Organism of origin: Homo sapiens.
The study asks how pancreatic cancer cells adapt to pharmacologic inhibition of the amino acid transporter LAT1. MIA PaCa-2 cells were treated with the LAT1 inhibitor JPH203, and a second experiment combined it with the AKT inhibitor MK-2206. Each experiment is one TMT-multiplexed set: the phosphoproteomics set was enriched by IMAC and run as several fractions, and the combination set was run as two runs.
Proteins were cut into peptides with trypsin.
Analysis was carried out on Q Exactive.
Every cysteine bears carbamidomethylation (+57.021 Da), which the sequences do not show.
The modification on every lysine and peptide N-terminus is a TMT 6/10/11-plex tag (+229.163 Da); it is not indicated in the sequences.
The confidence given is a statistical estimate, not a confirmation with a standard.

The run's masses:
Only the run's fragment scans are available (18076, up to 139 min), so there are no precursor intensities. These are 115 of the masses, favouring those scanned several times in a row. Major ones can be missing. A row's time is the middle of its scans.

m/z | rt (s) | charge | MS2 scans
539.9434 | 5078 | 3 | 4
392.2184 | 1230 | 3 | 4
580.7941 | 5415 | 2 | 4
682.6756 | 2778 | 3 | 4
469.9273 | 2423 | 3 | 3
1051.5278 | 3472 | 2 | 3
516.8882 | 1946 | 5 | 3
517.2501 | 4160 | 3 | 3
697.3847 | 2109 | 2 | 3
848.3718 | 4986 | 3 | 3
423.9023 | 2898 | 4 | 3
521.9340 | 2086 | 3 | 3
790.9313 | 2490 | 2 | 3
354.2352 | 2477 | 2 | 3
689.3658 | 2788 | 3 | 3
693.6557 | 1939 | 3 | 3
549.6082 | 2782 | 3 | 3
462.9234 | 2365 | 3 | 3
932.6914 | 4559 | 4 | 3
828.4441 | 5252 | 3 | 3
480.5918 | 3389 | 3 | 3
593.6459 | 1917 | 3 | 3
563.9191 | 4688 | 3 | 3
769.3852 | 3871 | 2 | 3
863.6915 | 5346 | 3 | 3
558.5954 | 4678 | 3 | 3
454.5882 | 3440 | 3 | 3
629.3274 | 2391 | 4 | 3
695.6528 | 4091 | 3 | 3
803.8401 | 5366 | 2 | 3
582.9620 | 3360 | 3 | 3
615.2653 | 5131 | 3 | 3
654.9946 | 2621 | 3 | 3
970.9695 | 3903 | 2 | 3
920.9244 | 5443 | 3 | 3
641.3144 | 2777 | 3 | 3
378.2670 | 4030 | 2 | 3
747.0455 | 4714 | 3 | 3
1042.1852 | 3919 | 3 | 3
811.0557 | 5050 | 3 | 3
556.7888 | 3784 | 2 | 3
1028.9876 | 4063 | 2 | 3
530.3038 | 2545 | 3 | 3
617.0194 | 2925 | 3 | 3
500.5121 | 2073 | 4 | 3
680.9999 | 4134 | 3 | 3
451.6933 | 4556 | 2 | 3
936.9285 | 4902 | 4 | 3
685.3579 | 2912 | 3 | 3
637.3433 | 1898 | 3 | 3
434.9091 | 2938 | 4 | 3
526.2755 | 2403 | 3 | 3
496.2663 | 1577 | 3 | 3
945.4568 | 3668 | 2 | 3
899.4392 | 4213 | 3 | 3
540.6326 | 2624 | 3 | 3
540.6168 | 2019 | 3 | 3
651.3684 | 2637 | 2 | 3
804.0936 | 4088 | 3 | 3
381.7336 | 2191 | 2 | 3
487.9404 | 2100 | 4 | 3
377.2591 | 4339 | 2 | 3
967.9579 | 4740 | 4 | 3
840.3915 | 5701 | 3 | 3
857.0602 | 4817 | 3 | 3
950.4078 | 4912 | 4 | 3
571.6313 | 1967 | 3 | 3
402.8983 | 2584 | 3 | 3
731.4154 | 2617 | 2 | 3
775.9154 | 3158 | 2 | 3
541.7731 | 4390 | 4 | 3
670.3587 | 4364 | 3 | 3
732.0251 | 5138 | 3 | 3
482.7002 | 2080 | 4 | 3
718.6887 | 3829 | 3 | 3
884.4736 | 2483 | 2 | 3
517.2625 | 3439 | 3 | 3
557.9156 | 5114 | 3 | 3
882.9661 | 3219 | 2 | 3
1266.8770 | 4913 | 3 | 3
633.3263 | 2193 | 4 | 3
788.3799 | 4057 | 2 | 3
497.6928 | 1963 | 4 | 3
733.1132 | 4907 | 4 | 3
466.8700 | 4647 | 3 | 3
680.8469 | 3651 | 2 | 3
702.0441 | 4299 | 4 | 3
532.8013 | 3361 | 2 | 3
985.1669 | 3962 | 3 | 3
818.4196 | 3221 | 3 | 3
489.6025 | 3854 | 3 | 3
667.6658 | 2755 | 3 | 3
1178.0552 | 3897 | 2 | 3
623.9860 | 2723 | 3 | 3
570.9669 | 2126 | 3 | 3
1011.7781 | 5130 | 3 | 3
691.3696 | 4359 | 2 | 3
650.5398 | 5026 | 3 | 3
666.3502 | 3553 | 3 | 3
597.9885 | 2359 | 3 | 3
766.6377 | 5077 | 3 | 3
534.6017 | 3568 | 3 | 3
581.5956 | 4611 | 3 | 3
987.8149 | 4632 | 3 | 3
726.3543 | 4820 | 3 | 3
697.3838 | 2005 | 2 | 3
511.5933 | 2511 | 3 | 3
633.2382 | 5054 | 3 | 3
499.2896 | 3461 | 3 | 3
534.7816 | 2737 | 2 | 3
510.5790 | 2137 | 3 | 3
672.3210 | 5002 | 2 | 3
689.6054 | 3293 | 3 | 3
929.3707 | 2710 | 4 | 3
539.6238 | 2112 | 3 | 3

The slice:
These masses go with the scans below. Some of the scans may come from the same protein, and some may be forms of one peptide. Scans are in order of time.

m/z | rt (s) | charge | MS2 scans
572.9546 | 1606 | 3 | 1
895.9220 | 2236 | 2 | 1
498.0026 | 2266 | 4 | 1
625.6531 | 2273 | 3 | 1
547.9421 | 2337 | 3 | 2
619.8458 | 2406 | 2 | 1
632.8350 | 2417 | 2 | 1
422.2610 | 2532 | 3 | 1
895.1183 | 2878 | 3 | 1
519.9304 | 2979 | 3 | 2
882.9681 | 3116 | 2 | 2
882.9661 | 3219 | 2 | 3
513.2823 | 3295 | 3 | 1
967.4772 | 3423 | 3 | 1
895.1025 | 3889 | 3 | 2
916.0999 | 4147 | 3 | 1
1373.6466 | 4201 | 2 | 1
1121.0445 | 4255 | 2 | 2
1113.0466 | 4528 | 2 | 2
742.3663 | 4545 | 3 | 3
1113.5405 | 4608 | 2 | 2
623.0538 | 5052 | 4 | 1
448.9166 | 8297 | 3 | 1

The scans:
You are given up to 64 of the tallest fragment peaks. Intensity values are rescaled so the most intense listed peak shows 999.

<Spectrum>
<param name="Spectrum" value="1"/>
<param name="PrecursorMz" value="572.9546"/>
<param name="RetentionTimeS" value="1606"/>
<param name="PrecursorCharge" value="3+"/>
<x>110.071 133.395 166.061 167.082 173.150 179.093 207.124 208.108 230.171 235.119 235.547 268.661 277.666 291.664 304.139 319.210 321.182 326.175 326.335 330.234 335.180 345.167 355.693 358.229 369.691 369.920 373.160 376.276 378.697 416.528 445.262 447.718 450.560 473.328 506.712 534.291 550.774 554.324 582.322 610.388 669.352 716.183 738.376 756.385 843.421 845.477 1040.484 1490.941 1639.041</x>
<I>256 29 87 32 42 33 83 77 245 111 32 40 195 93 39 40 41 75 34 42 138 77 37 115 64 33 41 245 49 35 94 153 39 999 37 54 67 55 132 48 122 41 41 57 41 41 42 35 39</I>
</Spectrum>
Best match: QSHSSSS(ph)PHPK [good, 95%]
Identified fragments: 376.276 y1, 473.328 y2, 610.388 y3, 358.229 b1, 445.262 b2, 582.322 b3, 291.664 b3^2+, 669.352 b4, 335.180 b4^2+, 756.385 b5, 378.697 b5^2+, 843.421 b6, 326.175 b4-H2O^2+, 738.376 b5-H2O, 369.691 b5-H2O^2+, 330.234 a1, 554.324 a3, 207.124 int(PH-CO), 235.119 int(PH), 110.071 immonium H, 230.171 cleaved tag

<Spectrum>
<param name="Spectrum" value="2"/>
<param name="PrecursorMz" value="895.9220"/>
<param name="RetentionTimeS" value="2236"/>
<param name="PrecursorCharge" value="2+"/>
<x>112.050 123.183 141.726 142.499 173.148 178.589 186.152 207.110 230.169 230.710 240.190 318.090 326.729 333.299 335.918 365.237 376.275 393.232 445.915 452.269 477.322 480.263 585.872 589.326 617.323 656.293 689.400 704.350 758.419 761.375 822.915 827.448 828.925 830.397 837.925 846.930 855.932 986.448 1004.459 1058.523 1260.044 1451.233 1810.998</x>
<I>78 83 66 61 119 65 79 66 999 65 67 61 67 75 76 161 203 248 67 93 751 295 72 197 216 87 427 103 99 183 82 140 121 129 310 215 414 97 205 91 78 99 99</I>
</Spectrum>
Best match: YSHSGSSS(ph)PDTK [good, 95%]
Identified fragments: 376.275 y1, 477.322 y2, 689.400 y4, 656.293 y10^2+, 393.232 b1, 480.263 b2, 617.323 b3, 704.350 b4, 761.375 b5, 758.419 y5-H3PO4, 830.397 b6-H2O, 1004.459 b8-H3PO4, 365.237 a1, 452.269 a2, 589.326 a3, 846.930 prec-H3PO4^2+, 230.169 cleaved tag

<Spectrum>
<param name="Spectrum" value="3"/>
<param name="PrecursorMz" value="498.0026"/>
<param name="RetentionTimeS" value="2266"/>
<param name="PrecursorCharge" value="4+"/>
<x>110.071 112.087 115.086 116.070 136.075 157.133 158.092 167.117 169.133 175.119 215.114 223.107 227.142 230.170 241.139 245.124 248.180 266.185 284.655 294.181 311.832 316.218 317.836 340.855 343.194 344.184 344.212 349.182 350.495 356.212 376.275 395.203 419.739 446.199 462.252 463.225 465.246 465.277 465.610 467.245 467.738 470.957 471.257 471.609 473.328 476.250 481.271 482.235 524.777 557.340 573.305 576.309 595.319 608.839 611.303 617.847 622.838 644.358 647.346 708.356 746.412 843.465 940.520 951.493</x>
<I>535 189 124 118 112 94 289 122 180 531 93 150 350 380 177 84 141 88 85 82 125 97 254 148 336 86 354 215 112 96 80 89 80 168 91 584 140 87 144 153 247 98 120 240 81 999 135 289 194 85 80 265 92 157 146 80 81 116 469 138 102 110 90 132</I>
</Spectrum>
Best match: NHSGSRT(ph)PPVALNSSR [fair, 70%]; NHSGS(ph)RTPPVALNSSR [speculative, 20%]; NHS(ph)GSRTPPVALNSSR [speculative, 10%]
These differ only in where the modification sits.
Identified fragments for the leading candidate: 175.119 y1, 349.182 y3, 463.225 y4, 576.309 y5, 647.346 y6, 746.412 y7, 843.465 y8, 940.520 y9, 344.212 b1, 481.271 b2, 241.139 b2^2+, 284.655 b3^2+, 350.495 b7^3+, 158.092 y1-NH3, 245.124 y2-NH3, 446.199 y4-NH3, 462.252 y9-NH3^2+, 951.493 b7-H3PO4, 476.250 b7-H3PO4^2+, 524.777 b8-H3PO4^2+, 573.305 b9-H3PO4^2+, 622.838 b10-H3PO4^2+, 316.218 a1, 294.181 int(PPV), 110.071 immonium H, 112.087 immonium R-NH3, 230.170 cleaved tag

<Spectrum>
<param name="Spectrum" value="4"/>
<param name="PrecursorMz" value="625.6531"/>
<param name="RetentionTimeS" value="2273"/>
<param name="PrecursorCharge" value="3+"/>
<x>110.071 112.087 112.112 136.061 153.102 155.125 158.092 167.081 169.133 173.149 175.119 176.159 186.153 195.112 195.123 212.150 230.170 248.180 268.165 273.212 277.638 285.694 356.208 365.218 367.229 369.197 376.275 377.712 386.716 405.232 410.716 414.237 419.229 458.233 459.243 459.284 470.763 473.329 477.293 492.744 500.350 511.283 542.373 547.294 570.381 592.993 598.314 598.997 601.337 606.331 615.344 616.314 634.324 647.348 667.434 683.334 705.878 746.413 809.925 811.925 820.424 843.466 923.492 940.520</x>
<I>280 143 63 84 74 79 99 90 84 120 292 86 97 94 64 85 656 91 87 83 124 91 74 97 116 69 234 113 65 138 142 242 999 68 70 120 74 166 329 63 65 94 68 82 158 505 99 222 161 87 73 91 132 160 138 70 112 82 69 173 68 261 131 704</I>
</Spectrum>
Best match: HSGSRT(ph)PPVALNSSR [firm, 99%]
Identified fragments: 175.119 y1, 647.348 y6, 746.413 y7, 843.466 y8, 940.520 y9, 470.763 y9^2+, 367.229 b1, 511.283 b3, 598.314 b4, 377.712 b5^2+, 158.092 y1-NH3, 923.492 y9-NH3, 705.878 y14-H3PO4^2+, 369.197 b5-NH3^2+, 419.229 b6-H3PO4^2+, 601.337 b10-H3PO4^2+, 592.993 prec-H3PO4^3+, 195.112 int(PP), 268.165 int(PVA), 365.218 int(PPVA), 110.071 immonium H, 112.087 immonium R-NH3, 230.170 cleaved tag

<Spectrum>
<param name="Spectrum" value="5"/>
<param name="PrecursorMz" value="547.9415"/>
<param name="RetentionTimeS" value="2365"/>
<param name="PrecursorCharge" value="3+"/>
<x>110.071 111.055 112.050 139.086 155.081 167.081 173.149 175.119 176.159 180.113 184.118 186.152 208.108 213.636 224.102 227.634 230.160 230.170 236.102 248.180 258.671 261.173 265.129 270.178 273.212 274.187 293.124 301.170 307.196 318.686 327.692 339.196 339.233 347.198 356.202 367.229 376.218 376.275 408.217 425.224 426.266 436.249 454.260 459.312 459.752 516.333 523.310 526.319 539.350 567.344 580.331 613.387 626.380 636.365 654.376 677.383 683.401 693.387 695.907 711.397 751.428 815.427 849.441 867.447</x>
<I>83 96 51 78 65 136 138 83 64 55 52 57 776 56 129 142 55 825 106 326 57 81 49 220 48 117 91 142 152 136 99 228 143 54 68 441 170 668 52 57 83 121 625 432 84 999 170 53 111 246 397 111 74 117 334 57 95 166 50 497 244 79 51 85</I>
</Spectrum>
Best match: HSLSGSS(ph)PGM(ox)K [fair, 75%]; HSLSGS(ph)SPGM(ox)K [speculative, 20%]
These differ only in where the modification sits.
Identified fragments for the leading candidate: 376.275 y1, 523.310 y2, 580.331 y3, 677.383 y4, 339.196 y4^2+, 367.229 b1, 184.118 b1^2+, 454.260 b2, 227.634 b2^2+, 567.344 b3, 654.376 b4, 327.692 b4^2+, 711.397 b5, 356.202 b5^2+, 459.312 y2-CH4SO, 516.333 y3-CH4SO, 613.387 y4-CH4SO, 307.196 y4-CH4SO^2+, 436.249 b2-H2O, 636.365 b4-H2O, 318.686 b4-H2O^2+, 693.387 b5-H2O, 347.198 b5-H2O^2+, 867.447 b7-H3PO4, 339.233 a1, 426.266 a2, 539.350 a3, 626.380 a4, 683.401 a5, 155.081 int(PG), 110.071 immonium H, 230.170 cleaved tag

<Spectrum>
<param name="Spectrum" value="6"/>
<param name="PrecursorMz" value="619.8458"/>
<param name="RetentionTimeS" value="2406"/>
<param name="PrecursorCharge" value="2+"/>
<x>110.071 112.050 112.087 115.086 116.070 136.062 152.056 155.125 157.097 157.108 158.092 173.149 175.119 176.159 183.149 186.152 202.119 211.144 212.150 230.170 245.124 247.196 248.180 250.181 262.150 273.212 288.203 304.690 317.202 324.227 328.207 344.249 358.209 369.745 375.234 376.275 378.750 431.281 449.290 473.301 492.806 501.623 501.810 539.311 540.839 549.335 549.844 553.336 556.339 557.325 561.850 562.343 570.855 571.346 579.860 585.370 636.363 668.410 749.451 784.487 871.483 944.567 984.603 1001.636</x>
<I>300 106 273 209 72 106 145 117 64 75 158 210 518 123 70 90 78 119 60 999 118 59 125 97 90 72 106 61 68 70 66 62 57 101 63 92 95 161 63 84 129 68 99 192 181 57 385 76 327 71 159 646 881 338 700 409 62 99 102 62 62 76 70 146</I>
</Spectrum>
Best match: SRT(ph)PLISR [firm, 99%]
Identified fragments: 175.119 y1, 262.150 y2, 375.234 y3, 585.370 y5, 317.202 b1, 473.301 b2, 157.108 y1-H2O, 158.092 y1-NH3, 245.124 y2-NH3, 358.209 y3-NH3, 668.410 y6-H3PO4, 556.339 b3-H3PO4, 570.855 prec-H3PO4^2+, 324.227 int(PLI), 112.087 immonium R-NH3, 230.170 cleaved tag

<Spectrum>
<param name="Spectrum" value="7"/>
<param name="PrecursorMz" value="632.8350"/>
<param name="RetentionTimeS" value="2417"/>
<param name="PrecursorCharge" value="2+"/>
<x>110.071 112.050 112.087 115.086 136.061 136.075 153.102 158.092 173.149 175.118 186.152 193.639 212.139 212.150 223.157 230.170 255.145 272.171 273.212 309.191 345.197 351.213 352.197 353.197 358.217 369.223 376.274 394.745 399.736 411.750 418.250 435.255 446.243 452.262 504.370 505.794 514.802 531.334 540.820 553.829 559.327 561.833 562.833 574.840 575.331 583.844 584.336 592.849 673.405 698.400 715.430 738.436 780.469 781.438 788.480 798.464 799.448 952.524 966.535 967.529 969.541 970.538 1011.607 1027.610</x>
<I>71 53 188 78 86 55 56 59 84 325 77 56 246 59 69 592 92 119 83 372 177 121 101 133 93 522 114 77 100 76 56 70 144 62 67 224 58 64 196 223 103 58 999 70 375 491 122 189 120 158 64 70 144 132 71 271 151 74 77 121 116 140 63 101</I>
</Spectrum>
Best match: DTLRT(ph)PPR [firm, 99%]
Identified fragments: 175.118 y1, 272.171 y2, 369.223 y3, 345.197 b1, 446.243 b2, 559.327 b3, 715.430 b4, 358.217 b4^2+, 158.092 y1-NH3, 255.145 y2-NH3, 351.213 y3-H2O, 352.197 y3-NH3, 452.262 y4-H3PO4, 411.750 y7-H3PO4^2+, 698.400 b4-NH3, 798.464 b5-H3PO4, 399.736 b5-H3PO4^2+, 418.250 a2, 531.334 a3, 583.844 prec-H3PO4^2+, 112.087 immonium R-NH3, 230.170 cleaved tag

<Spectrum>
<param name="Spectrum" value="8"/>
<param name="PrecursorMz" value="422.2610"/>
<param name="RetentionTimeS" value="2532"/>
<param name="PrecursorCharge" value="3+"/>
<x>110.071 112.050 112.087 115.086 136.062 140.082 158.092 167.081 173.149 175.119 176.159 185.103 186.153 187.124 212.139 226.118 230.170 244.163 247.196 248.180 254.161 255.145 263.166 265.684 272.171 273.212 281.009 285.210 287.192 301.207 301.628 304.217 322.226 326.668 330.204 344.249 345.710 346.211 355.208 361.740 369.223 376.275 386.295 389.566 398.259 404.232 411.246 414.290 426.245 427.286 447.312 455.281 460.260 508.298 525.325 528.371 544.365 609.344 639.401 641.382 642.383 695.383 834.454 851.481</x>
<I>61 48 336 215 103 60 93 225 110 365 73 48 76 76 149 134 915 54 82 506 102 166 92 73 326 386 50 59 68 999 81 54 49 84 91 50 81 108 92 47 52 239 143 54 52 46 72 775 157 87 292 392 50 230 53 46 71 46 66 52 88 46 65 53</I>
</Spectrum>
Best match: ALPQTPRPR [firm, 99%]
Identified fragments: 175.119 y1, 272.171 y2, 525.325 y4, 263.166 y4^2+, 851.481 y7, 426.245 y7^2+, 301.207 b1, 414.290 b2, 639.401 b4, 158.092 y1-NH3, 254.161 y2-H2O, 255.145 y2-NH3, 411.246 y3-NH3, 508.298 y4-NH3, 609.344 y5-NH3, 834.454 y7-NH3, 273.212 a1, 386.295 a2, 226.118 int(PQ), 355.208 int(TPR), 112.087 immonium R-NH3, 230.170 cleaved tag

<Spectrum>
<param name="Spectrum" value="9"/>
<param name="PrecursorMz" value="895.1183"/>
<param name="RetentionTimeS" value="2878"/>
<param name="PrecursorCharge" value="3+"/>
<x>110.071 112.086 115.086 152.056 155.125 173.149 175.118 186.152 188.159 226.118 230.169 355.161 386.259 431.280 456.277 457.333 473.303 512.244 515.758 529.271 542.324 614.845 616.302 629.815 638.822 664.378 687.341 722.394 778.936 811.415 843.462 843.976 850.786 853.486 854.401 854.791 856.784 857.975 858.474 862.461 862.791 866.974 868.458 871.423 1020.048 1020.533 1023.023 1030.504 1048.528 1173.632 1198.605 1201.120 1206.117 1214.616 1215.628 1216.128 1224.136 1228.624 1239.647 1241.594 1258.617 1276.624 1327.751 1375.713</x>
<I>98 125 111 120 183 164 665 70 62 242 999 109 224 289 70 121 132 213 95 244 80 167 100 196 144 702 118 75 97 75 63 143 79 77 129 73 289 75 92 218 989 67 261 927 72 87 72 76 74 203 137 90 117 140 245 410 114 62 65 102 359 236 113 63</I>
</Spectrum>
Best match: SRS(ph)GSSQELDVKPSASPQER [tentative, 50%]; SRSGS(ph)SQELDVKPSASPQER [speculative, 25%]; SRSGSS(ph)QELDVKPSASPQER [speculative, 20%]
These differ only in where the modification sits.
Identified fragments for the leading candidate: 175.118 y1, 529.271 y4, 616.302 y5, 687.341 y6, 871.423 y8, 614.845 y9^2+, 1327.751 y10, 664.378 y10^2+, 473.303 b2, 512.244 y4-NH3, 854.401 y8-NH3, 456.277 b2-NH3, 542.324 b3-H3PO4, 1030.504 b8-H3PO4, 515.758 b8-H3PO4^2+, 1258.617 b10-H3PO4, 629.815 b10-H3PO4^2+, 857.975 b12-H3PO4^2+, 862.461 prec-H3PO4^3+, 355.161 int(PQE), 112.086 immonium R-NH3, 230.169 cleaved tag, 858.474 b12-H3PO4^2+ isotope

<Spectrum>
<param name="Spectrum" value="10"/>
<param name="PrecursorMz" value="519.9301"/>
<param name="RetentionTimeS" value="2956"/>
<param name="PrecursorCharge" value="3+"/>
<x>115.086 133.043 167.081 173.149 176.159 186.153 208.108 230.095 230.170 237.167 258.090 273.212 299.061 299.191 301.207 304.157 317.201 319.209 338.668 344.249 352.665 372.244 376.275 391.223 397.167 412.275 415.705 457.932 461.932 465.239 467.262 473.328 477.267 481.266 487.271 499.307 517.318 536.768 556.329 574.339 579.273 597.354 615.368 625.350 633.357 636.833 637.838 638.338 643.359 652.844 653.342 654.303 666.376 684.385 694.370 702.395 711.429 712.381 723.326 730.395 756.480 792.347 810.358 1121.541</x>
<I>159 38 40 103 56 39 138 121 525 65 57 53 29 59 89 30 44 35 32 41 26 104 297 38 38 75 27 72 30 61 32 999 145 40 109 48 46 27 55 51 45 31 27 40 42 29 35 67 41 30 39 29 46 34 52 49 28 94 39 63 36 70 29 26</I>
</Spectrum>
Best match: S(ph)LSGSSPCPK [speculative, 35%]; SLSGS(ph)SPCPK [speculative, 35%]; SLSGSS(ph)PCPK [speculative, 20%]; SLS(ph)GSSPCPK [speculative, 10%]
These differ only in where the modification sits.
Identified fragments for the leading candidate: 376.275 y1, 473.328 y2, 237.167 y2^2+, 633.357 y3, 397.167 b1, 654.303 b4, 412.275 b2-H3PO4, 499.307 b3-H3PO4, 579.273 b3-H2O, 556.329 b4-H3PO4, 643.359 b5-H3PO4, 723.326 b5-H2O, 730.395 b6-H3PO4, 810.358 b6-H2O, 487.271 prec-H3PO4^3+, 133.043 immonium C(cam), 230.170 cleaved tag

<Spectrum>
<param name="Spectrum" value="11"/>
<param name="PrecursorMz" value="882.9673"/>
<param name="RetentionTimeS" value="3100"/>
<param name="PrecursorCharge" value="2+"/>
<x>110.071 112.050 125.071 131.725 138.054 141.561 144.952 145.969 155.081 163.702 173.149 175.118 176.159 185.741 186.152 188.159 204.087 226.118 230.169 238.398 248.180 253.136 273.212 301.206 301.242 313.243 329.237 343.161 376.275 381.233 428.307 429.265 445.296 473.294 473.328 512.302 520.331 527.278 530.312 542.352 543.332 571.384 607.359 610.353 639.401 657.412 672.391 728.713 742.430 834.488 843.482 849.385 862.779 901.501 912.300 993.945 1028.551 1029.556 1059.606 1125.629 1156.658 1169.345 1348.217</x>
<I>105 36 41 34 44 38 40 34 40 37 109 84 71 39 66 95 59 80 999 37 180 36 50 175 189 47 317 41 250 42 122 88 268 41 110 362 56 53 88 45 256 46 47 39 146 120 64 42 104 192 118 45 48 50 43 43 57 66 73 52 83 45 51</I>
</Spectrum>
Best match: AQT(ph)PPGPSLSGSK [tentative, 60%]; AQTPPGPS(ph)LSGSK [speculative, 35%]
These differ only in where the modification sits.
Identified fragments for the leading candidate: 376.275 y1, 520.331 y3, 607.359 y4, 301.206 b1, 429.265 b2, 445.296 y2-H2O, 512.302 b3-H3PO4, 273.212 a1, 230.169 cleaved tag

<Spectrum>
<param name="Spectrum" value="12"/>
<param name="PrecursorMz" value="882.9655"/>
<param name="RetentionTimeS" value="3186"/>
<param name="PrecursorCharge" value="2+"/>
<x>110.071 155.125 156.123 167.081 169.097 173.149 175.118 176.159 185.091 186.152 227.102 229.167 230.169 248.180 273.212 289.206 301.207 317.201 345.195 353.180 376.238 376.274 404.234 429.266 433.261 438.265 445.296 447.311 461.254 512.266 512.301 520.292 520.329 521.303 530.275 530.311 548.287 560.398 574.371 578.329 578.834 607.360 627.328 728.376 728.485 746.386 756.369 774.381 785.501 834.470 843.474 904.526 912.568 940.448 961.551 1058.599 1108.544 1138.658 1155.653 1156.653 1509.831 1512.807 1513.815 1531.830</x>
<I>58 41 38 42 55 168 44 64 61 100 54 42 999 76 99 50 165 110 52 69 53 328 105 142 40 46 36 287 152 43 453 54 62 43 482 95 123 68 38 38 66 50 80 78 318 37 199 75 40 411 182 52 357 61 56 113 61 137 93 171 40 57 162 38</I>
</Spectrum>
Best match: AQT(ph)PPGPSLSGSK [firm, 99%]
Identified fragments: 376.274 y1, 520.329 y3, 607.360 y4, 904.526 y7, 961.551 y8, 1058.599 y9, 1155.653 y10, 578.329 y10^2+, 301.207 b1, 429.266 b2, 445.296 y2-H2O, 512.301 b3-H3PO4, 940.448 b7-H2O, 273.212 a1, 230.169 cleaved tag

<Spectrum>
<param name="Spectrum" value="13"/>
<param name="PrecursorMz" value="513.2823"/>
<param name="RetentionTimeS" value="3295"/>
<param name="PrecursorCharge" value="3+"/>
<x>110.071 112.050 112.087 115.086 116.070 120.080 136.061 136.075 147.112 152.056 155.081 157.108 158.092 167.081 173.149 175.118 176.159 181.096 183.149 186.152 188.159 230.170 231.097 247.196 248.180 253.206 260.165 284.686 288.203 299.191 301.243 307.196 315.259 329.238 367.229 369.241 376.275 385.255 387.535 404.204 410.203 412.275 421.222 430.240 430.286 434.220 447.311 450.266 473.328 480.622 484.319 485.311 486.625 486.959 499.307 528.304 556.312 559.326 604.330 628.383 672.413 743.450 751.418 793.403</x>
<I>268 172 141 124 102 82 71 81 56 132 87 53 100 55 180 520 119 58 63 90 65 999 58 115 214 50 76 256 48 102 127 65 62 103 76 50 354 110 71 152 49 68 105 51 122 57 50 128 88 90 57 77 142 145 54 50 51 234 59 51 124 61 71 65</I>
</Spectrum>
Best match: VTELASRS(ph)PIR [fair, 75%]; VTELAS(ph)RSPIR [speculative, 20%]
These differ only in where the modification sits.
Identified fragments for the leading candidate: 175.118 y1, 288.203 y2, 385.255 y3, 329.238 b1, 430.286 b2, 559.326 b3, 672.413 b4, 743.450 b5, 157.108 y1-H2O, 158.092 y1-NH3, 556.312 y10-H3PO4^2+, 412.275 b2-H2O, 528.304 b8-H3PO4^2+, 301.243 a1, 480.622 prec-H3PO4^3+, 112.087 immonium R-NH3, 230.170 cleaved tag

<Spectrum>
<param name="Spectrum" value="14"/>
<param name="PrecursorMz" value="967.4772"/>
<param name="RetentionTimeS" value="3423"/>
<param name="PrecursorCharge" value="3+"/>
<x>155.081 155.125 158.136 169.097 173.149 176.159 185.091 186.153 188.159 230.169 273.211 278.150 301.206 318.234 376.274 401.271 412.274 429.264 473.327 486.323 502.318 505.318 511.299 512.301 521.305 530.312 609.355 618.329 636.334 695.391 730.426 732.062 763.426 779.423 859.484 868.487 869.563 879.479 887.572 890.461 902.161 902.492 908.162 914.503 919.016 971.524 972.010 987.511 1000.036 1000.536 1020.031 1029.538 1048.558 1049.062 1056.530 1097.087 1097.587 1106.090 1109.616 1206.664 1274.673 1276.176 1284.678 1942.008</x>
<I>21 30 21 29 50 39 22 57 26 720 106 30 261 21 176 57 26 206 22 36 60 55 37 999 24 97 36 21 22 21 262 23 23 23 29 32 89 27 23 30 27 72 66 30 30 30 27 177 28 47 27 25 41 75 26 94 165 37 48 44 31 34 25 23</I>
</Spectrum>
Compared with scan 12, the neutral mass is about 1135.49 Da heavier. The peaks in common include that scan's b1, b2 and y1.
Best match: AQT(ph)PPGPSLSGSKS(ph)PCPQEK [good, 85%]; AQT(ph)PPGPSLSGS(ph)KSPCPQEK [speculative, 10%]
These differ only in where the modification sits.
Identified fragments for the leading candidate: 376.274 y1, 505.318 y2, 730.426 y4, 890.461 y5, 987.511 y6, 301.206 b1, 429.264 b2, 1056.530 y7-H3PO4, 779.423 y10-H3PO4^2+, 879.479 y12-H3PO4^2+, 971.524 y14-H3PO4^2+, 1000.036 y15-H3PO4^2+, 1048.558 y16-H3PO4^2+, 1097.087 y17-H3PO4^2+, 512.301 b3-H3PO4, 609.355 b4-H3PO4, 763.426 b6-H3PO4, 273.211 a1, 401.271 a2, 155.081 int(PG), 185.091 int(PS), 502.318 int(GSK), 230.169 cleaved tag, 1000.536 y15-H3PO4^2+ isotope, 1049.062 y16-H3PO4^2+ isotope, 1097.587 y17-H3PO4^2+ isotope

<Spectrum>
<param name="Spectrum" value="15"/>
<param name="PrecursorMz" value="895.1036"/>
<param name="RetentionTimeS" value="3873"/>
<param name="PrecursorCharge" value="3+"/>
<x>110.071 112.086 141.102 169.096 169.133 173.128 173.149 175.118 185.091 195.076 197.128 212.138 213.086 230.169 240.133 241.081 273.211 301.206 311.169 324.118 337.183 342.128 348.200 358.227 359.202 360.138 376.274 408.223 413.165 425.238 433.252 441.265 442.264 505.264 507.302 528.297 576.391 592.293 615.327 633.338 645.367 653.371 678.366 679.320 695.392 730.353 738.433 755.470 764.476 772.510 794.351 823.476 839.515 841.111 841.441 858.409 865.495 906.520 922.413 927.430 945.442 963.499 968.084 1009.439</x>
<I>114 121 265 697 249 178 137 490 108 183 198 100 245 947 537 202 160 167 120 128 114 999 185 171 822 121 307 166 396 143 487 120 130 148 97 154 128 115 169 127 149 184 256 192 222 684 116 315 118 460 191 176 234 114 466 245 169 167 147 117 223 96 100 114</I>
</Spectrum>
Best match: AGM(ox)SSNQSISSPVLDAVPRT(ph)PSR via the M+1 peak [fair, 70%]
Identified fragments: 175.118 y1, 359.202 y3, 301.206 b1, 358.227 b2, 505.264 b3, 592.293 b4, 679.320 b5, 695.392 y6-H3PO4, 348.200 y6-H3PO4^2+, 865.495 y8-H3PO4, 433.252 y8-H3PO4^2+, 645.367 y12-H3PO4^2+, 441.265 b3-CH4SO, 528.297 b4-CH4SO, 615.327 b5-CH4SO, 273.211 a1, 425.238 int(PVLD), 112.086 immonium R-NH3, 230.169 cleaved tag

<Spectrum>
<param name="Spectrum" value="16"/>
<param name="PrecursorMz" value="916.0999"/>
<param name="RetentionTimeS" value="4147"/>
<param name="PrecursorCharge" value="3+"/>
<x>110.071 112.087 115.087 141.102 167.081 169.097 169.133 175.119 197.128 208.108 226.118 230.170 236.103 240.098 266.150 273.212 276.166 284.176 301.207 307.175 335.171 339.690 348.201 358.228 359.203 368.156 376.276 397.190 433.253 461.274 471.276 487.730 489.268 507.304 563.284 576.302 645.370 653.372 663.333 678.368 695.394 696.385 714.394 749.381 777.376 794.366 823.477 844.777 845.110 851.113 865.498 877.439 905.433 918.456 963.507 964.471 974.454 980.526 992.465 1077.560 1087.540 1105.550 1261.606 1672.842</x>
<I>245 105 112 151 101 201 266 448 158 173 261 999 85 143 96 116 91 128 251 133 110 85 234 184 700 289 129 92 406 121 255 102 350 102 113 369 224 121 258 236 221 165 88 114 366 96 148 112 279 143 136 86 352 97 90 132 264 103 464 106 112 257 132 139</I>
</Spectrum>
Best match: AGMSSNQSISS(ph)PVLDAVPRT(ph)PSR [good, 85%]; AGMSSNQSIS(ph)SPVLDAVPRT(ph)PSR [speculative, 10%]
These differ only in where the modification sits.
Identified fragments for the leading candidate: 175.119 y1, 359.203 y3, 397.190 y6^2+, 301.207 b1, 358.228 b2, 489.268 b3, 576.302 b4, 663.333 b5, 777.376 b6, 905.433 b7, 992.465 b8, 1105.550 b9, 695.394 y6-H3PO4, 348.201 y6-H3PO4^2+, 865.498 y8-H3PO4, 433.253 y8-H3PO4^2+, 980.526 y9-H3PO4, 645.370 y12-H3PO4^2+, 974.454 b8-H2O, 1087.540 b9-H2O, 1261.606 b11-H3PO4, 273.212 a1, 461.274 a3, 749.381 a6, 877.439 a7, 964.471 a8, 1077.560 a9, 169.133 int(PV-CO), 197.128 int(PV), 112.087 immonium R-NH3, 230.170 cleaved tag

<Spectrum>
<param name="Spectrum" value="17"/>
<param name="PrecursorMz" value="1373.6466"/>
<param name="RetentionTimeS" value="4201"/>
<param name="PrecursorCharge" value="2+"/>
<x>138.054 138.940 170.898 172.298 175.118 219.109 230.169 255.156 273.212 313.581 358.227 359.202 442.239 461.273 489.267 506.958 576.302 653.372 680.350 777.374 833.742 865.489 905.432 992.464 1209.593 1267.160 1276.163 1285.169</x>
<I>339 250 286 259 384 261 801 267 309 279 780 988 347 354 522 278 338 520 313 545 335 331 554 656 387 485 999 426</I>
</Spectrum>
Best match: AGMSSNQSISS(ph)PVLDAVPRT(ph)PSR [tentative, 50%]; AGMSSNQSIS(ph)SPVLDAVPRT(ph)PSR [speculative, 35%]
These differ only in where the modification sits.
Identified fragments for the leading candidate: 175.118 y1, 359.202 y3, 358.227 b2, 489.267 b3, 576.302 b4, 777.374 b6, 905.432 b7, 992.464 b8, 442.239 y4-H3PO4, 865.489 y8-H3PO4, 273.212 a1, 461.273 a3, 230.169 cleaved tag

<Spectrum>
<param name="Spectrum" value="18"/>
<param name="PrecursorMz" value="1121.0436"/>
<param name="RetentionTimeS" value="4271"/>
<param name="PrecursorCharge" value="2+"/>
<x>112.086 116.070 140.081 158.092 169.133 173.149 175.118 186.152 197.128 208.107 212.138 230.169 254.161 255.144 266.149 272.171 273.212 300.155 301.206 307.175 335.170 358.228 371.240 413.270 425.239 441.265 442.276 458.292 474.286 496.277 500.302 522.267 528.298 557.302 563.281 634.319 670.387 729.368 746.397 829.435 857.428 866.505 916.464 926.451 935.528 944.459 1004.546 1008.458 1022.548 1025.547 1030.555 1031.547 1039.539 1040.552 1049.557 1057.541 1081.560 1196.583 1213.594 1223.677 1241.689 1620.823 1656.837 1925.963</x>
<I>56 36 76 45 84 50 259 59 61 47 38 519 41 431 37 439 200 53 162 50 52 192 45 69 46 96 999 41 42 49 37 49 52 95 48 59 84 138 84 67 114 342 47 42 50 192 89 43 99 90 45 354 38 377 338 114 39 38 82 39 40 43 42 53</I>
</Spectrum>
Against scan 16, the neutral mass is about 505.21 Da lighter. The peaks in common include scan 16's b1, b2 and y1.
Best match: AGM(ox)SSNQSISS(ph)PVLDAVPR [good, 85%]; AGM(ox)SSNQSIS(ph)SPVLDAVPR [speculative, 5%]
These differ only in where the modification sits.
Identified fragments for the leading candidate: 175.118 y1, 272.171 y2, 371.240 y3, 442.276 y4, 557.302 y5, 670.387 y6, 866.505 y8, 301.206 b1, 358.228 b2, 1008.458 b8, 158.092 y1-NH3, 254.161 y2-H2O, 255.144 y2-NH3, 935.528 y9-H3PO4, 441.265 b3-CH4SO, 528.298 b4-CH4SO, 729.368 b6-CH4SO, 857.428 b7-CH4SO, 944.459 b8-CH4SO, 1057.541 b9-CH4SO, 273.212 a1, 169.133 int(PV-CO), 197.128 int(PV), 300.155 int(LDA), 425.239 int(PVLD), 496.277 int(PVLDA), 112.086 immonium R-NH3, 230.169 cleaved tag

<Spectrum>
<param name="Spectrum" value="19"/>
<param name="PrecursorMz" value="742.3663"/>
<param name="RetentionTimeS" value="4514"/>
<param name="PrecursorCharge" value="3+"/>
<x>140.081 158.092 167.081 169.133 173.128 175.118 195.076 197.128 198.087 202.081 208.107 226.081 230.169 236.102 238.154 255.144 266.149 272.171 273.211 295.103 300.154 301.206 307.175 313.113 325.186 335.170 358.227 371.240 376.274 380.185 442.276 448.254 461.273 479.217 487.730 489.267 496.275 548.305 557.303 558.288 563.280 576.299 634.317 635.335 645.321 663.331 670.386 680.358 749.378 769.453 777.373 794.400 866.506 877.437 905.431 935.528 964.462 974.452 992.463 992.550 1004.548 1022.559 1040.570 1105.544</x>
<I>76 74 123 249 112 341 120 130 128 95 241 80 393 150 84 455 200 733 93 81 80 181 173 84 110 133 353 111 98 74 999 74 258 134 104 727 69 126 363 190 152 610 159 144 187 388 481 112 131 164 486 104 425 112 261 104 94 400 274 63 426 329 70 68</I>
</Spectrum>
Relative to scan 18, the neutral mass is about 16.00 Da lighter. The peaks in common include scan 18's b2, y1, y2, y3, y4, y5, y6 and y8. Shifted by that mass: that scan's b8 to 992.463.
Best match: AGMSSNQSISS(ph)PVLDAVPR [good, 90%]; AGMSSNQSIS(ph)SPVLDAVPR [speculative, 10%]
These differ only in where the modification sits.
Identified fragments for the leading candidate: 175.118 y1, 272.171 y2, 371.240 y3, 442.276 y4, 557.303 y5, 670.386 y6, 769.453 y7, 866.506 y8, 301.206 b1, 358.227 b2, 489.267 b3, 576.299 b4, 663.331 b5, 777.373 b6, 905.431 b7, 992.463 b8, 1105.544 b9, 158.092 y1-NH3, 255.144 y2-NH3, 935.528 y9-H3PO4, 1022.559 y10-H3PO4, 558.288 b4-H2O, 645.321 b5-H2O, 974.452 b8-H2O, 273.211 a1, 461.273 a3, 548.305 a4, 635.335 a5, 749.378 a6, 877.437 a7, 964.462 a8, 169.133 int(PV-CO), 197.128 int(PV), 202.081 int(SN), 300.154 int(LDA), 496.275 int(PVLDA), 230.169 cleaved tag

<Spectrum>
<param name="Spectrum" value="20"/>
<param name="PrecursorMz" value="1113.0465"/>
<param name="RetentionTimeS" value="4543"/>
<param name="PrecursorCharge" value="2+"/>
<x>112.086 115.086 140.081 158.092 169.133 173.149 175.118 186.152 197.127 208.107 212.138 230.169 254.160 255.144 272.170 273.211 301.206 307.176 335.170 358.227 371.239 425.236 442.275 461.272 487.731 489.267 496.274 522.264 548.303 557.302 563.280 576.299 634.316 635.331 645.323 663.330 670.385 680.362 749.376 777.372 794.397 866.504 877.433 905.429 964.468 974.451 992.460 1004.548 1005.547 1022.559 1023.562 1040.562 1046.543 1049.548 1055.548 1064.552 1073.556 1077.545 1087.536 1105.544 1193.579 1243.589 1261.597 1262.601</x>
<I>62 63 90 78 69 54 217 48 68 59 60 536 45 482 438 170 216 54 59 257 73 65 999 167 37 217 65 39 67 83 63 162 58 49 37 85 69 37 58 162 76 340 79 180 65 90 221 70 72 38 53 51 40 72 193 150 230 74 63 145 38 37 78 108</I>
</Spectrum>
The same neutral mass as scan 19, in a different charge state and at about the same time. The peaks in common include that scan's b9, y1, y2, y3, y4, y5, y6 and y8.
Best match: AGMSSNQSISS(ph)PVLDAVPR [good, 90%]; AGMSSNQSIS(ph)SPVLDAVPR [speculative, 10%]
These differ only in where the modification sits.
Identified fragments for the leading candidate: 175.118 y1, 272.170 y2, 371.239 y3, 442.275 y4, 557.302 y5, 670.385 y6, 866.504 y8, 301.206 b1, 358.227 b2, 489.267 b3, 576.299 b4, 663.330 b5, 777.372 b6, 905.429 b7, 992.460 b8, 1105.544 b9, 158.092 y1-NH3, 254.160 y2-H2O, 255.144 y2-NH3, 1022.559 y10-H3PO4, 645.323 b5-H2O, 974.451 b8-H2O, 1087.536 b9-H2O, 1261.597 b11-H3PO4, 273.211 a1, 461.272 a3, 548.303 a4, 635.331 a5, 749.376 a6, 877.433 a7, 964.468 a8, 1077.545 a9, 169.133 int(PV-CO), 197.127 int(PV), 425.236 int(PVLD), 496.274 int(PVLDA), 112.086 immonium R-NH3, 230.169 cleaved tag, 1262.601 b11-H3PO4 isotope

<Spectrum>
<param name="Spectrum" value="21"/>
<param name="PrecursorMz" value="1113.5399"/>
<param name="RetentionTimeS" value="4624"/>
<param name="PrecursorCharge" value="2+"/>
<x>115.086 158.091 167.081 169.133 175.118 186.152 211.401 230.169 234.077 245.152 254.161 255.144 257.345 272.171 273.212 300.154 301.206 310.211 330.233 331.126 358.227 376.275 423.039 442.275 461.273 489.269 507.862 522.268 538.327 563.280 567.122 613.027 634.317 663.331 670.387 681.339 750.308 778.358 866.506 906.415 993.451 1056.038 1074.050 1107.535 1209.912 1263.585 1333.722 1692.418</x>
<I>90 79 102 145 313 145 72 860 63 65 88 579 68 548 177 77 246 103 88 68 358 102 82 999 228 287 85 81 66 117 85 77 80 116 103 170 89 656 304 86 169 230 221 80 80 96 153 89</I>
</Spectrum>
Compared with scan 20, this peptide measures about 0.99 Da heavier. The peaks in common include scan 20's b2, b3, b5, y1, y2, y4, y6 and y8. Shifted by that mass: that scan's b6 to 778.358, b7 to 906.415.
Best match: AGMSSN(deam)QS(ph)ISSPVLDAVPR [good, 90%]
Identified fragments: 175.118 y1, 272.171 y2, 442.275 y4, 670.387 y6, 866.506 y8, 301.206 b1, 358.227 b2, 489.269 b3, 663.331 b5, 778.358 b6, 906.415 b7, 158.091 y1-NH3, 254.161 y2-H2O, 255.144 y2-NH3, 273.212 a1, 330.233 a2, 461.273 a3, 300.154 int(LDA), 310.211 int(PVL), 331.126 int(SN(deam)Q), 230.169 cleaved tag

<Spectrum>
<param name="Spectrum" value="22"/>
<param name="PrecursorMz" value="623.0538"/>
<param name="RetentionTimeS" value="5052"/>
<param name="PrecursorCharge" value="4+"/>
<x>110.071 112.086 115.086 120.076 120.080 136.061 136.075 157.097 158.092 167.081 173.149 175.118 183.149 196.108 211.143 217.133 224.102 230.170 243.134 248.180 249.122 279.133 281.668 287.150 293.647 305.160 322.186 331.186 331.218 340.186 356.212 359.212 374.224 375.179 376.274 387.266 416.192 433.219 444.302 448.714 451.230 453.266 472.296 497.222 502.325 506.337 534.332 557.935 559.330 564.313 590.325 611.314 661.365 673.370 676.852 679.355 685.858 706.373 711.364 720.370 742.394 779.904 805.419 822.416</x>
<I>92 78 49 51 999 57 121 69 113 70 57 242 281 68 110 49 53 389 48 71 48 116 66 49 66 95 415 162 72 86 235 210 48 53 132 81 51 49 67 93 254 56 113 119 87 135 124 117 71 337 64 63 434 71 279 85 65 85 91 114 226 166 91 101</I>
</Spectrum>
Best match: ELSNS(ph)PLREN(deam)SFGSPLEFR [good, 90%]
Identified fragments: 175.118 y1, 322.186 y2, 451.230 y3, 564.313 y4, 661.365 y5, 331.186 y5^2+, 805.419 y7, 359.212 b1, 472.296 b2, 559.330 b3, 673.370 b4, 158.092 y1-NH3, 305.160 y2-NH3, 433.219 y3-H2O, 742.394 b5-H3PO4, 676.852 b10-H3PO4^2+, 720.370 b11-H3PO4^2+, 822.416 b13-H3PO4^2+, 331.218 a1, 444.302 a2, 183.149 int(PL-CO), 211.143 int(PL), 243.134 int(LE), 340.186 int(PLE), 611.314 int(PLREN(deam)), 112.086 immonium R-NH3, 120.080 immonium F, 230.170 cleaved tag

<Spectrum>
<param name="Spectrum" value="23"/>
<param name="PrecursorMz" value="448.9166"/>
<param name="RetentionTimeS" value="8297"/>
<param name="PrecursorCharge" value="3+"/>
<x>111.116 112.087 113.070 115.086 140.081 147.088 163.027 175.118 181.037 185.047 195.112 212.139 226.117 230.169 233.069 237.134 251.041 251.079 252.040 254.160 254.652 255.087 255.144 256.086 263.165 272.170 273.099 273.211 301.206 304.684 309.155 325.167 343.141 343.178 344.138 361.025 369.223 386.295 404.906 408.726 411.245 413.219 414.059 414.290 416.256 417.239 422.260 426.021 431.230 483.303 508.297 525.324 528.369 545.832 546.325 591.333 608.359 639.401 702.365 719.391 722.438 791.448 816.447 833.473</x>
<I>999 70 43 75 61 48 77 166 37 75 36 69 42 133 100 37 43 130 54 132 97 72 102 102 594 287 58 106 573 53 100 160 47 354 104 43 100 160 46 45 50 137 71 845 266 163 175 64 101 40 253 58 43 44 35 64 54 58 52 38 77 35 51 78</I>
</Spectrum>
Against scan 8, this peptide measures about 79.97 Da heavier. Shared peaks include that scan's b1, b2, b4, y1, y2, y4 and y4^2+.
Best match: ALPQT(ph)PRPR [firm, 99%]
Identified fragments: 175.118 y1, 272.170 y2, 525.324 y4, 263.165 y4^2+, 301.206 b1, 414.290 b2, 639.401 b4, 254.160 y2-H2O, 255.144 y2-NH3, 411.245 y3-NH3, 508.297 y4-NH3, 254.652 y4-NH3^2+, 608.359 y5-H3PO4, 304.684 y5-H3PO4^2+, 833.473 y7-H3PO4, 417.239 y7-H3PO4^2+, 722.438 b5-H3PO4, 273.211 a1, 386.295 a2, 416.256 prec-H3PO4^3+, 226.117 int(PQ), 112.087 immonium R-NH3, 230.169 cleaved tag

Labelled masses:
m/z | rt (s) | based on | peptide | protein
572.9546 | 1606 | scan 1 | QSHSSSS(ph)PHPK | SRRM2
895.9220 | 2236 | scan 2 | YSHSGSSS(ph)PDTK | SRRM2
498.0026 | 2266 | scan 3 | NHSGSRT(ph)PPVALNSSR (site uncertain) | SRRM2
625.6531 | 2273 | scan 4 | HSGSRT(ph)PPVALNSSR | SRRM2
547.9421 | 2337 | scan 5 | HSLSGSS(ph)PGM(ox)K (site uncertain) | SRRM2
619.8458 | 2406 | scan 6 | SRT(ph)PLISR | SRRM2
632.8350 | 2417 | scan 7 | DTLRT(ph)PPR | SRRM2
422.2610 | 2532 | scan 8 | ALPQTPRPR | SRRM2
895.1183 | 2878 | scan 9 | SRS(ph)GSSQELDVKPSASPQER (site uncertain) | SRRM2
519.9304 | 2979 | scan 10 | S(ph)LSGSSPCPK (site uncertain) | SRRM2
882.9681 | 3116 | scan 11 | AQT(ph)PPGPSLSGSK (site uncertain) | SRRM2
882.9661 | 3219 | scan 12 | AQT(ph)PPGPSLSGSK | SRRM2
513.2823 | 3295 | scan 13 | VTELASRS(ph)PIR (site uncertain) | SRRM2
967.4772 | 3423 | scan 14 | AQT(ph)PPGPSLSGSKS(ph)PCPQEK (site uncertain) | SRRM2
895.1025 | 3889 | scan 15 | AGM(ox)SSNQSISSPVLDAVPRT(ph)PSR via the M+1 peak (uncertain) | SRRM2, if the peptide is right
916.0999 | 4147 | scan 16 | AGMSSNQSISS(ph)PVLDAVPRT(ph)PSR (site uncertain) | SRRM2
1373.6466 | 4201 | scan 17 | AGMSSNQSISS(ph)PVLDAVPRT(ph)PSR (only a guess) | SRRM2, if the peptide is right
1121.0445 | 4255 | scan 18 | AGM(ox)SSNQSISS(ph)PVLDAVPR (site uncertain) | SRRM2
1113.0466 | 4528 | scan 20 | AGMSSNQSISS(ph)PVLDAVPR (site uncertain) | SRRM2
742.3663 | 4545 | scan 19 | AGMSSNQSISS(ph)PVLDAVPR (site uncertain) | SRRM2
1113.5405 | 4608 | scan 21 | AGMSSN(deam)QS(ph)ISSPVLDAVPR | SRRM2
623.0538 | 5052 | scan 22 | ELSNS(ph)PLREN(deam)SFGSPLEFR | SRRM2
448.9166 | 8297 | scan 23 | ALPQT(ph)PRPR | SRRM2

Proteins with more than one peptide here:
- Scans 1, 2, 3, 4, 5, 6, 7, 8, 9, 10, 11, 12, 13, 14, 16, 18, 19, 20, 21, 22 and 23: 16 peptides of Serine/arginine repetitive matrix protein 2 (SRRM2, Q9UQ35). These scans cover residues 778-787, 833-843, 967-978, 1001-1020, 1105-1115, 1204-1211, 1316-1334, 1394-1416, 1457-1467, 1488-1496, 1537-1556, 1878-1885 and 2098-2113 of its 2752 residues. Scans 15 and 17 may belong here too.